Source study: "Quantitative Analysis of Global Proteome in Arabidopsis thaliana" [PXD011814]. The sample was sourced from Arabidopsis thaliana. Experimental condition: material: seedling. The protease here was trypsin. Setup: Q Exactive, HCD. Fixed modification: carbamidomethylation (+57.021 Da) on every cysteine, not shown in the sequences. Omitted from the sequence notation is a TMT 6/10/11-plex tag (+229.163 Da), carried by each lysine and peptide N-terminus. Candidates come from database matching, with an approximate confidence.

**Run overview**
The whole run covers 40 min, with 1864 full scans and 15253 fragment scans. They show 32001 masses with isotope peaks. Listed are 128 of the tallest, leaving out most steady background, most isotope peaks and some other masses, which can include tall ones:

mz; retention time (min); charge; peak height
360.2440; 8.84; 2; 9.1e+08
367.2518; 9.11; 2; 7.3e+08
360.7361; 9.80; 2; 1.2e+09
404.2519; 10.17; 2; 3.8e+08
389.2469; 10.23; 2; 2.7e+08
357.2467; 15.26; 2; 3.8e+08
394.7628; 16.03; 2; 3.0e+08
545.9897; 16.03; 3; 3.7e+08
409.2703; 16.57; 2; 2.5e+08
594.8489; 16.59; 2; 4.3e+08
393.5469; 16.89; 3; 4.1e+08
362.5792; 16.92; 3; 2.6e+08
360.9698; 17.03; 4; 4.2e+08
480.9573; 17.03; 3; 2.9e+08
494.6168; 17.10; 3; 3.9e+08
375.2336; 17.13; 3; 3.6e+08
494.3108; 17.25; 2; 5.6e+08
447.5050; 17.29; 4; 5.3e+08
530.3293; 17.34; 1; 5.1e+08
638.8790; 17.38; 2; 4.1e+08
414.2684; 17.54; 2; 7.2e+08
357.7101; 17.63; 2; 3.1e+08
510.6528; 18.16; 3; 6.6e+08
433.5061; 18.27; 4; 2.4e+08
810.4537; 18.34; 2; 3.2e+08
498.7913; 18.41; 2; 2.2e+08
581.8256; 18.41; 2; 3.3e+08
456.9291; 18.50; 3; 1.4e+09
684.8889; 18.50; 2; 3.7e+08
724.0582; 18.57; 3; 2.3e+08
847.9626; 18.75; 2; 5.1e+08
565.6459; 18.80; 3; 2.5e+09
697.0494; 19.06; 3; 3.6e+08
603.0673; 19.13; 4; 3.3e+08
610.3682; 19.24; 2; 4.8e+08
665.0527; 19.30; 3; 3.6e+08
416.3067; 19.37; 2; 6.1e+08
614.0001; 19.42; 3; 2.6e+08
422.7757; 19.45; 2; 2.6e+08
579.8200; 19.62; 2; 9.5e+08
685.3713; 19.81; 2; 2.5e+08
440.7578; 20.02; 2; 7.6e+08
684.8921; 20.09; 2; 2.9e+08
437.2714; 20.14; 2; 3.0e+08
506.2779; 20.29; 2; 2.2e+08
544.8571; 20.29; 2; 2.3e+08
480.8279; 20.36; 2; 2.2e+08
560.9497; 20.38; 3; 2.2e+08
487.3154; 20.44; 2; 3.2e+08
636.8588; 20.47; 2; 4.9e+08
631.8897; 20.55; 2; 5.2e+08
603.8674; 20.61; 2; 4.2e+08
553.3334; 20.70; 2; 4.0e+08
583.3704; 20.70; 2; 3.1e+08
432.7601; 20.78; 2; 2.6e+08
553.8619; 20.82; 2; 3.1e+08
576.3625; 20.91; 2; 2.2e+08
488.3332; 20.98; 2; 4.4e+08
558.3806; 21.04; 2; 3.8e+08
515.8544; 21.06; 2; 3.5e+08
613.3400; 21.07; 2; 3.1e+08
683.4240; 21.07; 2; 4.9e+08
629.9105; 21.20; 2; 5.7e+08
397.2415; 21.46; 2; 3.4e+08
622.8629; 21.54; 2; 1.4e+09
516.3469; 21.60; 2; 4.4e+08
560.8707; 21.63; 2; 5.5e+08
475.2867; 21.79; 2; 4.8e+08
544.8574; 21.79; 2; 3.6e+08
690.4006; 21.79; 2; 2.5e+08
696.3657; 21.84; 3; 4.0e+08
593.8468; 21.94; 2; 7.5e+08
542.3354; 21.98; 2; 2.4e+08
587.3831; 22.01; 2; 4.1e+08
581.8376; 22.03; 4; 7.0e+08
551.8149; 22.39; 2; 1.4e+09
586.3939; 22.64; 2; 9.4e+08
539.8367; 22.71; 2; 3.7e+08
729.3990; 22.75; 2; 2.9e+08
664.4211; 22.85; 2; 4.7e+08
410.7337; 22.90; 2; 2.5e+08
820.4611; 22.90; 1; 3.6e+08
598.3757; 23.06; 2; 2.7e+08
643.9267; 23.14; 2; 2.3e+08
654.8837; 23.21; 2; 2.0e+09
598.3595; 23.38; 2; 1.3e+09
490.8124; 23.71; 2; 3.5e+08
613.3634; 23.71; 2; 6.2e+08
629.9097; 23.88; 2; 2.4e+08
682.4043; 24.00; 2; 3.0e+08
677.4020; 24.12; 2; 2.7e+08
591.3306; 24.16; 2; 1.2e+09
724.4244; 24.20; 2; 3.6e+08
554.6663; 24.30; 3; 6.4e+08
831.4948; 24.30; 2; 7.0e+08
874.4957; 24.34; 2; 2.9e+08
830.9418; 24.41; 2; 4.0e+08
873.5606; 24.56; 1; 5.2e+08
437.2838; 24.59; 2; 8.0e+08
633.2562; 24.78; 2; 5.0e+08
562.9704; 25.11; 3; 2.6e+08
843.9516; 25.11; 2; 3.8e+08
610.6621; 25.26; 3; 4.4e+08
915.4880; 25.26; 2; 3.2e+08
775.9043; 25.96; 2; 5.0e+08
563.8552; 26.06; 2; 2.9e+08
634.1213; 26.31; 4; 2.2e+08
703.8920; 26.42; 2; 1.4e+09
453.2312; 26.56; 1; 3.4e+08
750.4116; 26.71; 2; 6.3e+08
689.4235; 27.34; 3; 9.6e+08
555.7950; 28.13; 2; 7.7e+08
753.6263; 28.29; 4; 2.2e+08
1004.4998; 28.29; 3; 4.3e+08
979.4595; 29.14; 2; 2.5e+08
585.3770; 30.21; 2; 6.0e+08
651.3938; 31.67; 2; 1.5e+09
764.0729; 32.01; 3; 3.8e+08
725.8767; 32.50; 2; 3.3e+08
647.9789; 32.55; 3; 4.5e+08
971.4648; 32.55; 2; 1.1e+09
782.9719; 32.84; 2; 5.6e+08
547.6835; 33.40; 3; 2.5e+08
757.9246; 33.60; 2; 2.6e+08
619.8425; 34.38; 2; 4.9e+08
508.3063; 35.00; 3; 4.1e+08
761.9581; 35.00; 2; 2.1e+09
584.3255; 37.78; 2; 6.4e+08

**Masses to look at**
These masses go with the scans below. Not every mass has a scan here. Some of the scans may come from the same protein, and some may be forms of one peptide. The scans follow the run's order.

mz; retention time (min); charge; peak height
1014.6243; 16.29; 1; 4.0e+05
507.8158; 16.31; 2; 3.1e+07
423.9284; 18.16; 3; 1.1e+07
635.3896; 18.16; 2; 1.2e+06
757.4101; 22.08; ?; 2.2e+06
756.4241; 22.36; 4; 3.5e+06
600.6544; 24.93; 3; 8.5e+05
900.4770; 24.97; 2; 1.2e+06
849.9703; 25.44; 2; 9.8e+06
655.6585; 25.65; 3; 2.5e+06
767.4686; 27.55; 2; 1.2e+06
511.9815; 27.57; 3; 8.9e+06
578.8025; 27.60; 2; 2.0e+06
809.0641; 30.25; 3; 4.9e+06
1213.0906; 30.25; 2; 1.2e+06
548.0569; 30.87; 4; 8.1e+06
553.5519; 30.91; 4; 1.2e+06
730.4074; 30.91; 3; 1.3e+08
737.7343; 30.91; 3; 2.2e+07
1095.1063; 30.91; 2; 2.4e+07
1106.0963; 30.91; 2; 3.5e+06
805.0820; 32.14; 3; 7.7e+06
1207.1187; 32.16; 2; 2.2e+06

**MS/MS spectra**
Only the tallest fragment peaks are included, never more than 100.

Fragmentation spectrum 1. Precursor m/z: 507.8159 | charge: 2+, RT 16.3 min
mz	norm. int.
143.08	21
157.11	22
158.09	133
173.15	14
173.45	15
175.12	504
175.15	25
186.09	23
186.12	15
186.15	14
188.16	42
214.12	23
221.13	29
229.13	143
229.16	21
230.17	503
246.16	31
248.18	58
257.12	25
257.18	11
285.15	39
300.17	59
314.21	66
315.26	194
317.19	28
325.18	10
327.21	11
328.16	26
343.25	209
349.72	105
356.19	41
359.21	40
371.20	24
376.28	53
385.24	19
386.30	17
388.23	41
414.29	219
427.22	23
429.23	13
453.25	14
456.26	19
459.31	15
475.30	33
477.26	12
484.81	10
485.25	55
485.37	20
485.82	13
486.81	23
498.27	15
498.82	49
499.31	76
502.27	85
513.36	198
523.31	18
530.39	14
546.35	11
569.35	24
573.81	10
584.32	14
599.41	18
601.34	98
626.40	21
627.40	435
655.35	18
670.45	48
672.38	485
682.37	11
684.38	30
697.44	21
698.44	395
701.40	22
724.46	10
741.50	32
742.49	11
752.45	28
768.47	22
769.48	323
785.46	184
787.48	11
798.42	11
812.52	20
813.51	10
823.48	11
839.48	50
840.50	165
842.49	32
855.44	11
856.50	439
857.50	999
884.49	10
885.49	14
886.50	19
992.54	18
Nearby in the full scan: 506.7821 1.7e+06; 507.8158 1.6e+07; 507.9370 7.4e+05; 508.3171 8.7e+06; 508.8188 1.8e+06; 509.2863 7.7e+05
Labelled peaks: 143.08 -> int. AA, 157.11 -> y1-H2O, 158.09 -> y1-NH3, 175.12 -> y1, 186.09 -> int. NA, 186.12 -> int. VN-CO, 214.12 -> int. VN, 229.13 -> y2-NH3, 230.17 -> cleaved tag, 246.16 -> y2, 257.12 -> int. NAA, 285.15 -> int. AVN, 300.17 -> y3-NH3, 315.26 -> a1, 317.19 -> y3, 328.16 -> int. NAAA, 343.25 -> b1, 356.19 -> int. AVNA, 371.20 -> y4-NH3, 386.30 -> a2, 388.23 -> y4, 414.29 -> b2, 485.25 -> y5-NH3, 498.82 -> parent-H2O²⁺, 502.27 -> y5, 513.36 -> b3, 599.41 -> a4, 601.34 -> y6, 627.40 -> b4, 655.35 -> y7-NH3, 670.45 -> a5, 672.38 -> y7, 698.44 -> b5, 752.45 -> b6-NH3, 769.48 -> b6, 823.48 -> b7-NH3
Proposed peptide: IAVNAAAR (confident)
From: Acetolactate synthase small subunit 1, chloroplastic (AHASS1, Q93YZ7)

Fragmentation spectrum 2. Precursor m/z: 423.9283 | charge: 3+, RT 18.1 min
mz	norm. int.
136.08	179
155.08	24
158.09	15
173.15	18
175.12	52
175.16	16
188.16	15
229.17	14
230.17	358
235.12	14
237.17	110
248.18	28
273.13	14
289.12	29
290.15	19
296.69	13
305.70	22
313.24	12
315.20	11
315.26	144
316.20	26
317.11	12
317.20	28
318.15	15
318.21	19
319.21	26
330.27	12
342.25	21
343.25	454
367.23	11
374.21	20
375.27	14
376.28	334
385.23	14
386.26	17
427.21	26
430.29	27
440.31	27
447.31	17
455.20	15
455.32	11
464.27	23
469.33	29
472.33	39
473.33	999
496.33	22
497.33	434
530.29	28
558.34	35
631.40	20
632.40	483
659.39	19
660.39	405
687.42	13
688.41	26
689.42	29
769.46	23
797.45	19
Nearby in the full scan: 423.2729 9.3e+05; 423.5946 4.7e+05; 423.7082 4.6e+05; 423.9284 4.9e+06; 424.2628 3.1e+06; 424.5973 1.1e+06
Labelled peaks: 136.08 -> immonium Y, 155.08 -> int. PG, 230.17 -> cleaved tag, 235.12 -> int. HP, 237.17 -> y2²⁺, 305.70 -> y3²⁺, 315.26 -> a1, 318.15 -> int. PGY, 343.25 -> b1, 376.28 -> y1, 440.31 -> b2, 455.20 -> int. PGYH, 455.32 -> y2-H2O, 464.27 -> y6²⁺, 469.33 -> a3, 473.33 -> y2, 497.33 -> b3, 632.40 -> a4, 660.39 -> b4, 769.46 -> a5, 797.45 -> b5
Proposed peptide: LPGYHPK (confident)
From: Dehydrin ERD14 (ERD14, P42763)

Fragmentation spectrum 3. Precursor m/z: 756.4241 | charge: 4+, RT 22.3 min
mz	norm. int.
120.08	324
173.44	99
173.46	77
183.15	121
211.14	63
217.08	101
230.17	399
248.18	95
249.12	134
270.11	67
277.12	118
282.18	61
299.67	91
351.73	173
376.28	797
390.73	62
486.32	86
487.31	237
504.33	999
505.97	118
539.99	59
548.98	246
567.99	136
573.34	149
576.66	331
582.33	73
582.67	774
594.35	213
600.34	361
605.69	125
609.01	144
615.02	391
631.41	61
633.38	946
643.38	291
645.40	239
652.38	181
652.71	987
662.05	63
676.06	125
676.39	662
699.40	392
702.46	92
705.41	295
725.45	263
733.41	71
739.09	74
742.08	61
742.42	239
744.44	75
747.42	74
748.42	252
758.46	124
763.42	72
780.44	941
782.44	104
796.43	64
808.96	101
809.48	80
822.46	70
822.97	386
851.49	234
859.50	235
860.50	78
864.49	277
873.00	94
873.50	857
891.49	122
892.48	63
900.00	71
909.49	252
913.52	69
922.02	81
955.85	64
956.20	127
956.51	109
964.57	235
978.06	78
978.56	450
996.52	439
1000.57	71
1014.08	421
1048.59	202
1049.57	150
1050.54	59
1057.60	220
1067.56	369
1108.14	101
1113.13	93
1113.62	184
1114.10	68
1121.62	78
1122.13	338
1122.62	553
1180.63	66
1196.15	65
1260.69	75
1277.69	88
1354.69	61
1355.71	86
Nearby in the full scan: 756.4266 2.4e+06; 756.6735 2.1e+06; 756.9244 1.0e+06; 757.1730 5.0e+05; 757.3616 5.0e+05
Labelled peaks: 120.08 -> immonium F, 183.15 -> int. PI-CO, 211.14 -> int. PI, 217.08 -> int. SE, 230.17 -> cleaved tag, 249.12 -> int. EF-CO, 277.12 -> int. EF, 282.18 -> int. PIA, 351.73 -> b2²⁺, 376.28 -> y1, 390.73 -> y4²⁺, 487.31 -> y2-NH3, 504.33 -> y2, 505.97 -> b7³⁺, 548.98 -> b8³⁺, 582.67 -> b9³⁺, 615.02 -> b10³⁺, 633.38 -> y3, 645.40 -> b5²⁺, 652.71 -> b11³⁺, 676.39 -> b12³⁺, 702.46 -> b2, 705.41 -> b13³⁺, 748.42 -> b14³⁺, 758.46 -> b7²⁺, 763.42 -> y4-NH3, 780.44 -> y4, 822.97 -> b8²⁺, 864.49 -> b9-H2O²⁺, 873.50 -> b9²⁺, 909.49 -> y5, 913.52 -> b10-NH3²⁺, 922.02 -> b10²⁺, 978.56 -> b11²⁺, 996.52 -> y6, 1014.08 -> b12²⁺, 1048.59 -> b13-H2O²⁺, 1050.54 -> y7-NH3, 1057.60 -> b13²⁺, 1067.56 -> y7, 1122.13 -> b14²⁺, 1122.62 -> b14²⁺ M+1, 1277.69 -> y9
Proposed peptide: KDETKPEETPIASEFEQK (confident)
From: Dehydrin ERD14 (ERD14, P42763)

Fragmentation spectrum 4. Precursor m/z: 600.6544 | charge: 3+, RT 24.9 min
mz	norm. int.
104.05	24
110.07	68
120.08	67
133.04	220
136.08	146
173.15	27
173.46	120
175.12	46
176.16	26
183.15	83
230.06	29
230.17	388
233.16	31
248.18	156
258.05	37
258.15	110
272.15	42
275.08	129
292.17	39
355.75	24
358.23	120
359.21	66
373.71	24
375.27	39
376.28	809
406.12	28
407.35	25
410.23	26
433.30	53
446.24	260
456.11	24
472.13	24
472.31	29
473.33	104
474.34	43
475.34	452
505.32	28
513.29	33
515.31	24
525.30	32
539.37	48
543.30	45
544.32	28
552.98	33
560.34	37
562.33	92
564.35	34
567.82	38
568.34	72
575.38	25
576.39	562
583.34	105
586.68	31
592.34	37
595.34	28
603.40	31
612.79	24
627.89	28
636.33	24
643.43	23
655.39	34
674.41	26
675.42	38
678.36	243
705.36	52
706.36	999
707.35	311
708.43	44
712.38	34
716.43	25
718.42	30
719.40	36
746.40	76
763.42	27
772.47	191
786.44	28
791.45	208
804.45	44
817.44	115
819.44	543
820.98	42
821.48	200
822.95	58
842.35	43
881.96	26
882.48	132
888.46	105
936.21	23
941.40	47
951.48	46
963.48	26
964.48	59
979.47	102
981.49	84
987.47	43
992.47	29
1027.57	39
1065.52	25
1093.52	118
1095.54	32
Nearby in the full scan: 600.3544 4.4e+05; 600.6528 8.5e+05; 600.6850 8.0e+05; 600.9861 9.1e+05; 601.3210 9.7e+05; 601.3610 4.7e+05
Labelled peaks: 104.05 -> immonium M, 133.04 -> immonium C(cam), 136.08 -> immonium Y, 230.17 -> cleaved tag, 275.08 -> int. CN, 359.21 -> b1, 376.28 -> y1, 406.12 -> int. CNM, 446.24 -> b2, 475.34 -> y2, 543.30 -> b3, 576.39 -> y3, 678.36 -> a4, 706.36 -> b4, 791.45 -> a5, 804.45 -> y5-NH3, 819.44 -> b5, 821.48 -> y5, 951.48 -> a6, 964.48 -> y6-NH3, 979.47 -> b6, 1065.52 -> a7, 1093.52 -> b7
Proposed peptide: ESPYICNMTVK (confident)
From: GCN5-related N-acetyltransferase 5, chloroplastic (GNAT5, Q9LR91)

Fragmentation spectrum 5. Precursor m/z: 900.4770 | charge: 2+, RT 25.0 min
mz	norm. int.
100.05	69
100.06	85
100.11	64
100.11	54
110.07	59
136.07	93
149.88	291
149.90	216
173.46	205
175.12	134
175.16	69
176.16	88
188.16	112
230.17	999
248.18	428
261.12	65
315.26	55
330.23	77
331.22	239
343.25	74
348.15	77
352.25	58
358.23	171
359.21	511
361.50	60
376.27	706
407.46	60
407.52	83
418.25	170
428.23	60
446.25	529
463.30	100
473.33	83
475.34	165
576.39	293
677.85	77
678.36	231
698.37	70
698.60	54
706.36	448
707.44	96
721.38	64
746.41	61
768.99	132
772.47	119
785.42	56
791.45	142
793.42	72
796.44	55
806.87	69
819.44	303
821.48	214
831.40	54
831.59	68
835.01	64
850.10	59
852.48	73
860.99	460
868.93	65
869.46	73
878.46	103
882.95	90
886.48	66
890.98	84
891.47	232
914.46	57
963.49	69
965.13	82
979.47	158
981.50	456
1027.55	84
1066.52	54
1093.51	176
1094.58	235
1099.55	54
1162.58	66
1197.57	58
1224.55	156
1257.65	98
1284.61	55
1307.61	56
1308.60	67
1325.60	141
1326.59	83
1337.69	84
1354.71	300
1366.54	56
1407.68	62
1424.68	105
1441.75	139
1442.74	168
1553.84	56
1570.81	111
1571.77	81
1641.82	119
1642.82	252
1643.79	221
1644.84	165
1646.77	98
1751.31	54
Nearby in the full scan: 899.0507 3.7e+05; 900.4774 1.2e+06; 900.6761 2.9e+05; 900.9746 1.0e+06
The same neutral mass as scan 4, in a different charge state and at about the same time. Recurring here: scan 4's b4, b5, b6, b7, y1, y2, y3 and y5.
Labelled peaks: 136.07 -> immonium Y, 230.17 -> cleaved tag, 261.12 -> int. PY, 331.22 -> a1, 348.15 -> int. SPY, 359.21 -> b1, 376.27 -> y1, 418.25 -> a2, 428.23 -> b2-H2O, 446.25 -> b2, 475.34 -> y2, 576.39 -> y3, 677.85 -> y9²⁺, 706.36 -> b4, 707.44 -> y4, 721.38 -> y10²⁺, 791.45 -> a5, 819.44 -> b5, 821.48 -> y5, 891.47 -> parent-H2O²⁺, 963.49 -> y6-H2O, 979.47 -> b6, 981.50 -> y6, 1093.51 -> b7, 1094.58 -> y7, 1224.55 -> b8, 1257.65 -> y8, 1307.61 -> b9-H2O, 1308.60 -> b9-NH3, 1325.60 -> b9, 1337.69 -> y9-NH3, 1354.71 -> y9, 1424.68 -> b10, 1441.75 -> y10
Proposed peptide: ESPYICNMTVK (confident)
From: GCN5-related N-acetyltransferase 5, chloroplastic (GNAT5, Q9LR91)

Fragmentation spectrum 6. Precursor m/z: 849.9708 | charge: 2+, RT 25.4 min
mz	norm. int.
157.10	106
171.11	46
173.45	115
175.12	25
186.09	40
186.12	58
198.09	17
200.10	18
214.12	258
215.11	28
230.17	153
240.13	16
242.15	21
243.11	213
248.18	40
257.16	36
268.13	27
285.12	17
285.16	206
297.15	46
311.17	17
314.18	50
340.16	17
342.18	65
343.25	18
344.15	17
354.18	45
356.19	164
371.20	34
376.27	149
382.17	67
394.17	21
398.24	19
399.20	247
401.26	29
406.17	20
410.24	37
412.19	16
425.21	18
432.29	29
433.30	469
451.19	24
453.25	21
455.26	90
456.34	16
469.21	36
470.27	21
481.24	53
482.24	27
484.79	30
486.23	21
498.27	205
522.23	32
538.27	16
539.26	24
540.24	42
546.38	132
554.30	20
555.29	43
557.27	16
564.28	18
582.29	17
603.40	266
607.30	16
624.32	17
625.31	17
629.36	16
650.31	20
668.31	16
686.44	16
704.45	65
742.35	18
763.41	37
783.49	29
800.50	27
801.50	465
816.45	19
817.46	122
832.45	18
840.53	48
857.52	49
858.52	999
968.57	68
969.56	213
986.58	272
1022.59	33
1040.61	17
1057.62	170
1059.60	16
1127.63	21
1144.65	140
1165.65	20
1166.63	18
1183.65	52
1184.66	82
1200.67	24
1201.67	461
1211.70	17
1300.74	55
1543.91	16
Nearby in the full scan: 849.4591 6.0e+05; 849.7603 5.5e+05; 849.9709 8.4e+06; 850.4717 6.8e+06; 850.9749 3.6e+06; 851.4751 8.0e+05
Labelled peaks: -
Proposed peptide: unassigned

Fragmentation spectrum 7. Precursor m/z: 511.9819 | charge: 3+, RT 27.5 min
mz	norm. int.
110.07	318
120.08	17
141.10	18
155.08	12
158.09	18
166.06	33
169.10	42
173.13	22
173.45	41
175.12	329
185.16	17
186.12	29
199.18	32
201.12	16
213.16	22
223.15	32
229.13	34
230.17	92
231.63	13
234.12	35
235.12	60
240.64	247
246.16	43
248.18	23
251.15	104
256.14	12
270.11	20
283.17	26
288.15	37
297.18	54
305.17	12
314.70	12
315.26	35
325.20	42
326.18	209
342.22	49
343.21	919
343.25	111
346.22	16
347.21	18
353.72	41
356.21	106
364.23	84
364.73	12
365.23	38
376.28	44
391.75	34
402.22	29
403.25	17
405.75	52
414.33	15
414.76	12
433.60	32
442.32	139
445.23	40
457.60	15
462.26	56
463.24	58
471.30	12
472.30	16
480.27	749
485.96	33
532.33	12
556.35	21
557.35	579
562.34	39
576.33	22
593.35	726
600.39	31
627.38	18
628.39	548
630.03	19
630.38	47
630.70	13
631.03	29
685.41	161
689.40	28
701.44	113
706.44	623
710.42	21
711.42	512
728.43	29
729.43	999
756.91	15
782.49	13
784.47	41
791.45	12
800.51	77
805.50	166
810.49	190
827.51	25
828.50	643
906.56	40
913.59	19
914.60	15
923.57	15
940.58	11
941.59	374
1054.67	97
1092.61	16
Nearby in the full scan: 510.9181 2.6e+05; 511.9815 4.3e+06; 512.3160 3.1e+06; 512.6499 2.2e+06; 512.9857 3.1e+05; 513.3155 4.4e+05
Labelled peaks: 110.07 -> immonium H, 141.10 -> int. PA-CO, 158.09 -> y1-NH3, 169.10 -> int. PA, 173.13 -> int. TV-CO, 175.12 -> y1, 185.16 -> int. VL-CO, 201.12 -> int. TV, 213.16 -> int. VL, 223.15 -> int. LH-CO, 229.13 -> y2-NH3, 230.17 -> cleaved tag, 235.12 -> int. HP, 240.64 -> y4²⁺, 246.16 -> y2, 251.15 -> int. LH, 297.18 -> y5²⁺, 315.26 -> a1, 325.20 -> y3-H2O, 326.18 -> y3-NH3, 343.21 -> y3, 343.25 -> b1, 353.72 -> y6²⁺, 364.23 -> int. LLH, 403.25 -> y7²⁺, 414.33 -> a2, 442.32 -> b2, 462.26 -> y4-H2O, 463.24 -> y4-NH3, 480.27 -> y4, 557.35 -> b3, 576.33 -> y5-NH3, 593.35 -> y5, 600.39 -> a4, 628.39 -> b4, 689.40 -> y6-NH3, 701.44 -> a5, 706.44 -> y6, 711.42 -> b5-H2O, 729.43 -> b5, 800.51 -> a6, 805.50 -> y7, 810.49 -> b6-H2O, 828.50 -> b6, 906.56 -> y8, 913.59 -> a7, 923.57 -> b7-H2O, 941.59 -> b7, 1054.67 -> b8, 1092.61 -> y10
Proposed peptide: LVDATVLLHPAR (confident)
From: Dienelactone hydrolase domain-containing protein (AXX17_At3g25100, A0A178VJ10)

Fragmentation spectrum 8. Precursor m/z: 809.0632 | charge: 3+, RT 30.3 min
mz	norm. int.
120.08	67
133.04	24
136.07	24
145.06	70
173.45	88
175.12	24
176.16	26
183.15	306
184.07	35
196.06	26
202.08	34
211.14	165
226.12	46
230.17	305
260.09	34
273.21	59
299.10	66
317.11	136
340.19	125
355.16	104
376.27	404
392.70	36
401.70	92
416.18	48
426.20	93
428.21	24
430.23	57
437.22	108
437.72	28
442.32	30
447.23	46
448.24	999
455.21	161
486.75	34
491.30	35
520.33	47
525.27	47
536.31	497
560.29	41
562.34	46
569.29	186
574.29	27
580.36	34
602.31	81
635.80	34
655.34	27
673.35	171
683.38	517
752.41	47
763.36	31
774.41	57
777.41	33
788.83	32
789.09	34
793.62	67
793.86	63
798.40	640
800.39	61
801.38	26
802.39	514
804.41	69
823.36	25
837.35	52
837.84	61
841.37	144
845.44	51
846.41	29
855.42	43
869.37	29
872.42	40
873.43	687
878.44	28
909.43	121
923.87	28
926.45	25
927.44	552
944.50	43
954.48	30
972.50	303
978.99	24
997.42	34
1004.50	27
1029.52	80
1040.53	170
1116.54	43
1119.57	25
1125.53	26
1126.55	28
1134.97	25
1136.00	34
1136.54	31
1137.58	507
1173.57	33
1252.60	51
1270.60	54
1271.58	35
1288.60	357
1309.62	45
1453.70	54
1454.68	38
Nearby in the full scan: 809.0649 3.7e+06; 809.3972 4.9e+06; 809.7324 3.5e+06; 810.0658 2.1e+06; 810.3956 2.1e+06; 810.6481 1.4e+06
Labelled peaks: 120.08 -> immonium F, 133.04 -> immonium C(cam), 145.06 -> int. GS, 183.15 -> int. PL-CO, 184.07 -> int. GSG-H2O, 202.08 -> int. GSG, 211.14 -> int. PL, 226.12 -> int. PGA, 230.17 -> cleaved tag, 260.09 -> int. SGD, 317.11 -> int. GSGD, 340.19 -> int. PLE, 355.16 -> int. PGAE, 376.27 -> y1, 426.20 -> int. PGAEA, 448.24 -> b1, 455.21 -> int. DPLE, 525.27 -> int. PGAEAV, 536.31 -> y2, 560.29 -> y7-H2O²⁺, 569.29 -> y7²⁺, 602.31 -> b3, 655.34 -> b4-H2O, 673.35 -> b4, 683.38 -> y3, 798.40 -> y4, 802.39 -> b5, 845.44 -> a6, 855.42 -> b6-H2O, 873.43 -> b6, 909.43 -> y5-H2O, 927.44 -> y5, 944.50 -> a7, 954.48 -> b7-H2O, 972.50 -> b7, 1029.52 -> b8, 1040.53 -> y6, 1116.54 -> b9, 1119.57 -> y7-H2O, 1137.58 -> y7, 1173.57 -> b10, 1252.60 -> y8, 1270.60 -> b11-H2O, 1288.60 -> b11, 1309.62 -> y9
Proposed peptide: W(diox)PGAEAVGSGDPLEDFCK (fairly confident)
From: Glyceraldehyde-3-phosphate dehydrogenase GAPB, chloroplastic (GAPB, P25857)

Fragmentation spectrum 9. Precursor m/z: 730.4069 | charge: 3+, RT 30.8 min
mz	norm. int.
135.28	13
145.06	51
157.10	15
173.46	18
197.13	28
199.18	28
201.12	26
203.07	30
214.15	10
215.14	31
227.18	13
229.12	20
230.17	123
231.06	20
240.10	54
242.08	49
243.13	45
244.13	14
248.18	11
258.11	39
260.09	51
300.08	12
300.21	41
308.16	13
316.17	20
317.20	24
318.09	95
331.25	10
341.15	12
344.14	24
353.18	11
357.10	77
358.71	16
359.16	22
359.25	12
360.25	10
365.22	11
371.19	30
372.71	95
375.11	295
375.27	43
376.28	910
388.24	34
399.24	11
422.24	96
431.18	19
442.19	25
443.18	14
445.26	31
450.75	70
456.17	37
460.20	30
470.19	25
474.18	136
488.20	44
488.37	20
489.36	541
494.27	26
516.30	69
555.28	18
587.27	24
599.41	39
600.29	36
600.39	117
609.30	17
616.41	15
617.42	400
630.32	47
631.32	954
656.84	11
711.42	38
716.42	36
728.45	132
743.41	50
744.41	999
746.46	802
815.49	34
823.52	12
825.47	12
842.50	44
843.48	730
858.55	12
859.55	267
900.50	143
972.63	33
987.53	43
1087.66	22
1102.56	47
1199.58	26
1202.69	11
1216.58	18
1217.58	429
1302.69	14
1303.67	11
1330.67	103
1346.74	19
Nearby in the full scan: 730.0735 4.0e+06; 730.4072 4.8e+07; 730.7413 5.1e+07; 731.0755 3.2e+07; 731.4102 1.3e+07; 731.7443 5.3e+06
Labelled peaks: 145.06 -> int. GS, 157.10 -> int. VG, 199.18 -> int. LI-CO, 201.12 -> int. DI-CO, 203.07 -> int. SD, 215.14 -> int. IE-CO, 227.18 -> int. LI, 229.12 -> int. DI, 230.17 -> cleaved tag, 231.06 -> int. DD, 240.10 -> int. EQ-H2O, 242.08 -> int. GSD-H2O, 243.13 -> int. IE, 244.13 -> int. VGS, 258.11 -> int. EQ, 260.09 -> int. GSD, 300.08 -> int. SDD-H2O, 317.20 -> b1, 318.09 -> int. SDD, 344.14 -> int. DDL, 353.18 -> int. IEQ-H2O, 359.16 -> int. VGSD, 359.25 -> y1-NH3, 360.25 -> a2, 365.22 -> y4-NH3²⁺, 371.19 -> int. IEQ, 375.11 -> int. GSDD, 376.28 -> y1, 388.24 -> b2, 431.18 -> int. SDDL, 445.26 -> b3, 489.36 -> y2, 516.30 -> b4, 599.41 -> y3-H2O, 600.39 -> y3-NH3, 617.42 -> y3, 631.32 -> b5, 716.42 -> a6, 728.45 -> y4-H2O, 744.41 -> b6, 746.46 -> y4, 815.49 -> a7, 825.47 -> b7-H2O, 843.48 -> b7, 859.55 -> y5, 900.50 -> b8, 972.63 -> y6, 987.53 -> b9, 1087.66 -> y7, 1102.56 -> b10, 1199.58 -> b11-H2O, 1202.69 -> y8, 1217.58 -> b11, 1330.67 -> b12, 1346.74 -> y10
Proposed peptide: SAGADIVGSDDLIEQIK (confident)
From: Large ribosomal subunit protein uL1c (RPL1, Q9LY66)

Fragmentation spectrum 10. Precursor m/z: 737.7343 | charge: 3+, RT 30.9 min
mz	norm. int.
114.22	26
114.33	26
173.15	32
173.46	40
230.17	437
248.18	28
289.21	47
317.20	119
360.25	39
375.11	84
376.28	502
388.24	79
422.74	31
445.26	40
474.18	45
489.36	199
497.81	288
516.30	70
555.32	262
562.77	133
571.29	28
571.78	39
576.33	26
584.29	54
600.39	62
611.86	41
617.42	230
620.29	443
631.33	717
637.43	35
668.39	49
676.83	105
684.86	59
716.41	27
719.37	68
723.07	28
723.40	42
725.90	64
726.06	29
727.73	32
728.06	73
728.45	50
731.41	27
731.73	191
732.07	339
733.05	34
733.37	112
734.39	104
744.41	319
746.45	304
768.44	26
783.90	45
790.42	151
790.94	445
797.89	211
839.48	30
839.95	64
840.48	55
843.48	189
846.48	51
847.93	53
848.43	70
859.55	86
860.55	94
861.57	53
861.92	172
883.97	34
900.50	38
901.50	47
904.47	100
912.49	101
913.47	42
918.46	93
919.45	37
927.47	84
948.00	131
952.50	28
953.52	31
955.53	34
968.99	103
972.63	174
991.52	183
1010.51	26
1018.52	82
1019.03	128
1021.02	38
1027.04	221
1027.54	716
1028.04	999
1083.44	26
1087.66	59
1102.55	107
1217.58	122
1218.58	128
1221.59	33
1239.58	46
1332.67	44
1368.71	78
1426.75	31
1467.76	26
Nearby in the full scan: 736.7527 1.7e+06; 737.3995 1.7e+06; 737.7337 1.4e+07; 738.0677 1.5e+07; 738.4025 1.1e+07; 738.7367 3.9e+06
Compared with scan 9, the neutral mass is about 21.98 Da heavier. The peaks in common include that scan's b8, b10, y1, y2, y3, y4, y5 and y6. Moved by the same mass: scan 9's b11 to 1239.58, y10 to 1368.71.
Labelled peaks: 230.17 -> cleaved tag, 289.21 -> a1, 317.20 -> b1, 360.25 -> a2, 376.28 -> y1, 388.24 -> b2, 445.26 -> b3, 489.36 -> y2, 516.30 -> b4, 555.32 -> y7²⁺, 600.39 -> y3-NH3, 617.42 -> y3, 631.33 -> b5, 684.86 -> y10²⁺, 716.41 -> a6, 728.45 -> y4-H2O, 731.73 -> parent-H2O³⁺, 732.07 -> parent-NH3³⁺, 734.39 -> y11²⁺, 744.41 -> b6, 746.45 -> y4, 790.94 -> y12²⁺, 843.48 -> b7, 859.55 -> y5, 860.55 -> y5 M+1, 883.97 -> y14²⁺, 900.50 -> b8, 912.49 -> y15²⁺, 948.00 -> y16²⁺, 972.63 -> y6, 1102.55 -> b10, 1239.58 -> b11, 1368.71 -> y10
Proposed peptide: SAGADIVGSDDLIEQIK and a sodium ion in place of a proton (+21.982 Da), position not fixed by the fragments (fairly confident)
From: Large ribosomal subunit protein uL1c (RPL1, Q9LY66)

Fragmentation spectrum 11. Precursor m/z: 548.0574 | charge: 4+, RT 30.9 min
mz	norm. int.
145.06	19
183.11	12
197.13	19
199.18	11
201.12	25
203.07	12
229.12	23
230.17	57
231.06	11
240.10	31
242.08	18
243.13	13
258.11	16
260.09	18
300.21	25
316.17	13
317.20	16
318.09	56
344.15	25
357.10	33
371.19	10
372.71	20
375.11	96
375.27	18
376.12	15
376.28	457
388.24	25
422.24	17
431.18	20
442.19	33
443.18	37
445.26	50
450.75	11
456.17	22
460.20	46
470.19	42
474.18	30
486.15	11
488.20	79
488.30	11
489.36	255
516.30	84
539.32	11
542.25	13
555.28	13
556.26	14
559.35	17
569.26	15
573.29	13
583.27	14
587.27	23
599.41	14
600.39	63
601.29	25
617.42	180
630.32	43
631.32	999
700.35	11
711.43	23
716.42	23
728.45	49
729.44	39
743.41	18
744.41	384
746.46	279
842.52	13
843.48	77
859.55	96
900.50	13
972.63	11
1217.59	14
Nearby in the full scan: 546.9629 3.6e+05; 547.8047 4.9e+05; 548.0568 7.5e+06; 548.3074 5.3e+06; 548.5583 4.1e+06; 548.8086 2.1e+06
The same neutral mass as scan 9, in a different charge state and at about the same time. Shared peaks include scan 9's b8, b11, y1, y2, y3, y4, y5 and y6.
Labelled peaks: 145.06 -> int. GS, 201.12 -> int. DI-CO, 203.07 -> int. SD, 229.12 -> int. DI, 230.17 -> cleaved tag, 231.06 -> int. DD, 240.10 -> int. EQ-H2O, 242.08 -> int. GSD-H2O, 243.13 -> int. IE, 258.11 -> int. EQ, 260.09 -> int. GSD, 317.20 -> b1, 318.09 -> int. SDD, 344.15 -> int. DDL, 371.19 -> int. IEQ, 375.11 -> int. GSDD, 376.28 -> y1, 388.24 -> b2, 431.18 -> int. SDDL, 445.26 -> b3, 488.30 -> a4, 489.36 -> y2, 516.30 -> b4, 599.41 -> y3-H2O, 600.39 -> y3-NH3, 617.42 -> y3, 631.32 -> b5, 716.42 -> a6, 728.45 -> y4-H2O, 744.41 -> b6, 746.46 -> y4, 842.52 -> y5-NH3, 843.48 -> b7, 859.55 -> y5, 900.50 -> b8, 972.63 -> y6, 1217.59 -> b11
Proposed peptide: SAGADIVGSDDLIEQIK (confident)
From: Large ribosomal subunit protein uL1c (RPL1, Q9LY66)

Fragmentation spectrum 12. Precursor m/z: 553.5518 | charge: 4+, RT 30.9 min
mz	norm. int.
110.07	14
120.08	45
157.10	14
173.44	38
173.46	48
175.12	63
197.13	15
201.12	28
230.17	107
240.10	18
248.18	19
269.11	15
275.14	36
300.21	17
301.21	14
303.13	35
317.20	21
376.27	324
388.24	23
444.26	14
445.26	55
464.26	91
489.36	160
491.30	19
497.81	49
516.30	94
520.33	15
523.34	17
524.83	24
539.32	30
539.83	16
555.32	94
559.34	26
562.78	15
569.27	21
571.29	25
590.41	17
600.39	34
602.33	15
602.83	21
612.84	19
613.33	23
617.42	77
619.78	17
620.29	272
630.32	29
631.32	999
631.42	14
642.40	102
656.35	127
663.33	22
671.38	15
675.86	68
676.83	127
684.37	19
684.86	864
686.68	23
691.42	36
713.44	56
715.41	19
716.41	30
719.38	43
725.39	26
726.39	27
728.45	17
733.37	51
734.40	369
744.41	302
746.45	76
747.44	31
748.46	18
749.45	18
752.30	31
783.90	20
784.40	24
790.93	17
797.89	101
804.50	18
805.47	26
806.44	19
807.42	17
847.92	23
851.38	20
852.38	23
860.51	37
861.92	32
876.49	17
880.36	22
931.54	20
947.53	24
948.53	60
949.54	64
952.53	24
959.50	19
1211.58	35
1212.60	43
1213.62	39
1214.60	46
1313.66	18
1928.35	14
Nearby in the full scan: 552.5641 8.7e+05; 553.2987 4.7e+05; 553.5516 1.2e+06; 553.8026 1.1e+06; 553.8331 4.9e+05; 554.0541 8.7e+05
Labelled peaks: -
Proposed peptide: no peptide assigned

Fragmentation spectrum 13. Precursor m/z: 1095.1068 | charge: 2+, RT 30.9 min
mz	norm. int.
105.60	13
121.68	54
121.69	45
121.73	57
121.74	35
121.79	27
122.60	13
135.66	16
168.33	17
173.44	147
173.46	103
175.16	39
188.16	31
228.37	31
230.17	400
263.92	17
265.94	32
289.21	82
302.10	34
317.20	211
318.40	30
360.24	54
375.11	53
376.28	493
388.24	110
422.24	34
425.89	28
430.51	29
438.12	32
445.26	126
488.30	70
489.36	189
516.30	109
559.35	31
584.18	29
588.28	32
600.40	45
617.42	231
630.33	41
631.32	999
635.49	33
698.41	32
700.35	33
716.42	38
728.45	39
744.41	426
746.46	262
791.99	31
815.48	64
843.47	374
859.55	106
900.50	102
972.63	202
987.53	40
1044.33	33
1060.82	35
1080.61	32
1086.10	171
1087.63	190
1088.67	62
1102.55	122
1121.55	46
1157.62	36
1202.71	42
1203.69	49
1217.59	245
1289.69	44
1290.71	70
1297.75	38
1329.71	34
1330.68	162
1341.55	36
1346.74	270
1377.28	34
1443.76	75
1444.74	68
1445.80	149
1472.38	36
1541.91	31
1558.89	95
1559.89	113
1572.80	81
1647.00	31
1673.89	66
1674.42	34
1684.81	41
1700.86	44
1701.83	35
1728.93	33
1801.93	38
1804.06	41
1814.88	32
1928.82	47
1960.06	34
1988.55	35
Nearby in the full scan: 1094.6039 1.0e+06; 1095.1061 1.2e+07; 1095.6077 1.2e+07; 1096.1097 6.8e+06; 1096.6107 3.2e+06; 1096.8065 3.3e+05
The same neutral mass as scan 9, at another charge and at about the same time. Shared peaks include that scan's b12, y1, y2, y3, y4, y5, y6 and y10.
Labelled peaks: 230.17 -> cleaved tag, 289.21 -> a1, 317.20 -> b1, 360.24 -> a2, 375.11 -> int. GSDD, 376.28 -> y1, 388.24 -> b2, 445.26 -> b3, 489.36 -> y2, 516.30 -> b4, 600.40 -> y3-NH3, 617.42 -> y3, 631.32 -> b5, 728.45 -> y4-H2O, 744.41 -> b6, 746.46 -> y4, 815.48 -> a7, 843.47 -> b7, 859.55 -> y5, 900.50 -> b8, 972.63 -> y6, 987.53 -> b9, 1086.10 -> parent-H2O²⁺, 1102.55 -> b10, 1217.59 -> b11, 1289.69 -> y9, 1329.71 -> y10-NH3, 1330.68 -> b12, 1346.74 -> y10, 1443.76 -> b13, 1445.80 -> y11, 1558.89 -> y12, 1559.89 -> y12 M+1, 1572.80 -> b14, 1673.89 -> y13, 1700.86 -> b15
Proposed peptide: SAGADIVGSDDLIEQIK (confident)
From: Large ribosomal subunit protein uL1c (RPL1, Q9LY66)

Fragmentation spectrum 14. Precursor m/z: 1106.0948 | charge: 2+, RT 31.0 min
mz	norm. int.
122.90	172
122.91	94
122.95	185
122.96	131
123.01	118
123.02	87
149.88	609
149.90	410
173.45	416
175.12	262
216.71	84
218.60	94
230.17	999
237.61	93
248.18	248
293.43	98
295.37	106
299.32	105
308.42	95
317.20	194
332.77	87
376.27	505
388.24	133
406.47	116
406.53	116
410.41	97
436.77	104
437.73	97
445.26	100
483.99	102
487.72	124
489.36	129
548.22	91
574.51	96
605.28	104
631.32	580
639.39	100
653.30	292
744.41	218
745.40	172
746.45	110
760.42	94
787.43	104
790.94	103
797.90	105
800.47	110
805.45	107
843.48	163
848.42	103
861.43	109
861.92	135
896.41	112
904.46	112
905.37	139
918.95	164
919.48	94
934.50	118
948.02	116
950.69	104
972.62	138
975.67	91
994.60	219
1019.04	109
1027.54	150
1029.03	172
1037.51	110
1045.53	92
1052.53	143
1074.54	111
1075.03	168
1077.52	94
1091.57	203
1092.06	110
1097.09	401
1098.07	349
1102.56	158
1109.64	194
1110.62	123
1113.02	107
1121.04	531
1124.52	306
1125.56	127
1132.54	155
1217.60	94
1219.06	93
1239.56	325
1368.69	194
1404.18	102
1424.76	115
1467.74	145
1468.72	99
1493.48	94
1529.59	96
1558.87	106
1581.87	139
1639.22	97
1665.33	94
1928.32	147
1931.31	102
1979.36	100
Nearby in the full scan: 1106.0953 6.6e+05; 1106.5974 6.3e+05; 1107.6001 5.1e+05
Same neutral mass as scan 10, in a different charge state and at about the same time. Shared peaks include scan 10's b7, b10, b11, y1, y2, y6, y12²⁺ and y16²⁺.
Labelled peaks: 230.17 -> cleaved tag, 317.20 -> b1, 376.27 -> y1, 388.24 -> b2, 445.26 -> b3, 489.36 -> y2, 631.32 -> b5, 744.41 -> b6, 790.94 -> y12²⁺, 843.48 -> b7, 948.02 -> y16²⁺, 972.62 -> y6, 1097.09 -> parent-H2O²⁺, 1102.56 -> b10, 1109.64 -> y7, 1239.56 -> b11
Proposed peptide: SAGADIVGSDDLIEQIK + a sodium ion in place of a proton (+21.982 Da) (site open) (fairly confident)
From: Large ribosomal subunit protein uL1c (RPL1, Q9LY66)

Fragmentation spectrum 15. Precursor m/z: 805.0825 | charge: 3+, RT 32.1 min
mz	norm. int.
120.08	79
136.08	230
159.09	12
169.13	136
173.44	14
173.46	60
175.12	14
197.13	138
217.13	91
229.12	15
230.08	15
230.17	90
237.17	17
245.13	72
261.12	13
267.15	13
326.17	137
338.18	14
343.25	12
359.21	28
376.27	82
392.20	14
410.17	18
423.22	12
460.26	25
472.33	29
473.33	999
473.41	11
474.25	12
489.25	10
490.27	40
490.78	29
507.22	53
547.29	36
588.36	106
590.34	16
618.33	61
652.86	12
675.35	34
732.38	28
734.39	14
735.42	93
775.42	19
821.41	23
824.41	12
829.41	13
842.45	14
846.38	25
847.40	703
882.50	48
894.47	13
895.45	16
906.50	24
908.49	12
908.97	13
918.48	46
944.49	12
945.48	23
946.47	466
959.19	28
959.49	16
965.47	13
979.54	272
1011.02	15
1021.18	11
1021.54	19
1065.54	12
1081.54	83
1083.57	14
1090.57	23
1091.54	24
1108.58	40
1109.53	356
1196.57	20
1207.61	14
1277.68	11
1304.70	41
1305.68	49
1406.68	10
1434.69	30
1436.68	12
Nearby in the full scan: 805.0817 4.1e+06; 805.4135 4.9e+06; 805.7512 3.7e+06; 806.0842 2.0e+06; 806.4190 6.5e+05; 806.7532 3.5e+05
Labelled peaks: 120.08 -> immonium F, 136.08 -> immonium Y, 169.13 -> int. PV-CO, 197.13 -> int. PV, 217.13 -> int. PF-CO, 229.12 -> int. VE, 230.08 -> int. GGD, 230.17 -> cleaved tag, 237.17 -> y2²⁺, 245.13 -> int. PF, 261.12 -> int. YP, 326.17 -> int. PVE, 359.21 -> b1, 376.27 -> y1, 392.20 -> int. PFF, 410.17 -> int. FFD, 423.22 -> int. PVEP, 460.26 -> b2, 473.33 -> y2, 507.22 -> int. PFFD, 547.29 -> b3, 588.36 -> y3, 618.33 -> b4, 652.86 -> y9²⁺, 675.35 -> b5, 732.38 -> b6, 734.39 -> y10²⁺, 735.42 -> y4, 775.42 -> y11-NH3²⁺, 847.40 -> b7, 882.50 -> y5, 946.47 -> b8, 979.54 -> y6, 1081.54 -> a9, 1090.57 -> y7-H2O, 1108.58 -> y7, 1109.53 -> b9, 1304.70 -> y9, 1434.69 -> b12
Proposed peptide: ETSAGGDVYPVEPFFDPK (confident)
From: Acetolactate synthase small subunit 1, chloroplastic (AHASS1, Q93YZ7)

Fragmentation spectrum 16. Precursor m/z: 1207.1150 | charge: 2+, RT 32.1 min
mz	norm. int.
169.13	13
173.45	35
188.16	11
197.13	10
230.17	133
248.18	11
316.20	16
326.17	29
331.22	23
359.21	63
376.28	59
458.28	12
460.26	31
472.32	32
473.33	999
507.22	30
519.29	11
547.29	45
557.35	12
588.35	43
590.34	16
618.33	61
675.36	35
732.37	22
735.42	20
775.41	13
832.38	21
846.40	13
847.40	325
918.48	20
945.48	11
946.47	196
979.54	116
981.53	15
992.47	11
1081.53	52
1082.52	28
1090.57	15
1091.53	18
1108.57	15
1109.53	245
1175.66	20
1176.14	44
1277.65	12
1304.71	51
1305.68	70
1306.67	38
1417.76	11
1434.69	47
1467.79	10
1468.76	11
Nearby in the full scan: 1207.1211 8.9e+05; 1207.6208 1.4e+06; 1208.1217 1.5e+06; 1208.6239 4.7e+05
The same neutral mass as scan 15, in a different charge state and at about the same time. The peaks in common include that scan's b9, b12, y1, y2, y3, y4, y6 and y9.
Labelled peaks: 169.13 -> int. PV-CO, 197.13 -> int. PV, 230.17 -> cleaved tag, 326.17 -> int. PVE, 331.22 -> a1, 359.21 -> b1, 376.28 -> y1, 460.26 -> b2, 473.33 -> y2, 507.22 -> int. PFFD, 519.29 -> a3, 547.29 -> b3, 588.35 -> y3, 590.34 -> a4, 618.33 -> b4, 675.36 -> b5, 732.37 -> b6, 735.42 -> y4, 775.41 -> y11-NH3²⁺, 847.40 -> b7, 918.48 -> a8, 946.47 -> b8, 979.54 -> y6, 1081.53 -> a9, 1090.57 -> y7-H2O, 1109.53 -> b9, 1304.71 -> y9, 1434.69 -> b12
Proposed peptide: ETSAGGDVYPVEPFFDPK (confident)
From: Acetolactate synthase small subunit 1, chloroplastic (AHASS1, Q93YZ7)

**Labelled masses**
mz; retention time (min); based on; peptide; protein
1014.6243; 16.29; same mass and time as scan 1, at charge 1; IAVNAAAR; AHASS1
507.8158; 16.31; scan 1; IAVNAAAR; AHASS1
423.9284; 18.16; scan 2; LPGYHPK; ERD14
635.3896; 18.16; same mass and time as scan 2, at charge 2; LPGYHPK; ERD14
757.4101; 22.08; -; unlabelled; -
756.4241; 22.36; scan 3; KDETKPEETPIASEFEQK; ERD14
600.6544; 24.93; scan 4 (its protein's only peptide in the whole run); ESPYICNMTVK; GNAT5 (rests on one peptide)
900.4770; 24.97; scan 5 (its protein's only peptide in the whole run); ESPYICNMTVK; GNAT5 (rests on one peptide)
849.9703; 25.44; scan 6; unlabelled; -
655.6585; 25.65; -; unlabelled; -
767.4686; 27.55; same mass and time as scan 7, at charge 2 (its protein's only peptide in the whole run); LVDATVLLHPAR; Dienelactone hydrolase domain-containing protein (A0A178VJ10) (rests on one peptide)
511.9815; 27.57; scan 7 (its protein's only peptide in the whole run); LVDATVLLHPAR; Dienelactone hydrolase domain-containing protein (A0A178VJ10) (rests on one peptide)
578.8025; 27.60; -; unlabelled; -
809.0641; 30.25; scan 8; W(diox)PGAEAVGSGDPLEDFCK; GAPB
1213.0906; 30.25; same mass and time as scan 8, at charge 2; W(diox)PGAEAVGSGDPLEDFCK; GAPB
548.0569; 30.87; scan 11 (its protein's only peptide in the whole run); SAGADIVGSDDLIEQIK; RPL1 (rests on one peptide)
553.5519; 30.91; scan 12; unlabelled; -
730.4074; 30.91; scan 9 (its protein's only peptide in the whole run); SAGADIVGSDDLIEQIK; RPL1 (rests on one peptide)
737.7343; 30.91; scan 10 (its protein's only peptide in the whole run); SAGADIVGSDDLIEQIK, carrying a sodium ion in place of a proton (+21.982 Da) at an undetermined site; RPL1 (rests on one peptide)
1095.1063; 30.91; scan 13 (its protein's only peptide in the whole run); SAGADIVGSDDLIEQIK; RPL1 (rests on one peptide)
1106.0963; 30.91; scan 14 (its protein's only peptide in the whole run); SAGADIVGSDDLIEQIK with a sodium ion in place of a proton (+21.982 Da); the site is not settled; RPL1 (rests on one peptide)
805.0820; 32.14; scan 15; ETSAGGDVYPVEPFFDPK; AHASS1
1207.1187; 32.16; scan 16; ETSAGGDVYPVEPFFDPK; AHASS1

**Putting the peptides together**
- Scans 1, 15 and 16: 2 peptides of Acetolactate synthase small subunit 1, chloroplastic (AHASS1, Q93YZ7). These scans cover residues 280-297 and 408-415 of its 491 residues.
- Scans 2 and 3: 2 peptides of Dehydrin ERD14 (ERD14, P42763). These scans cover residues 38-55 and 168-174 of its 185 residues.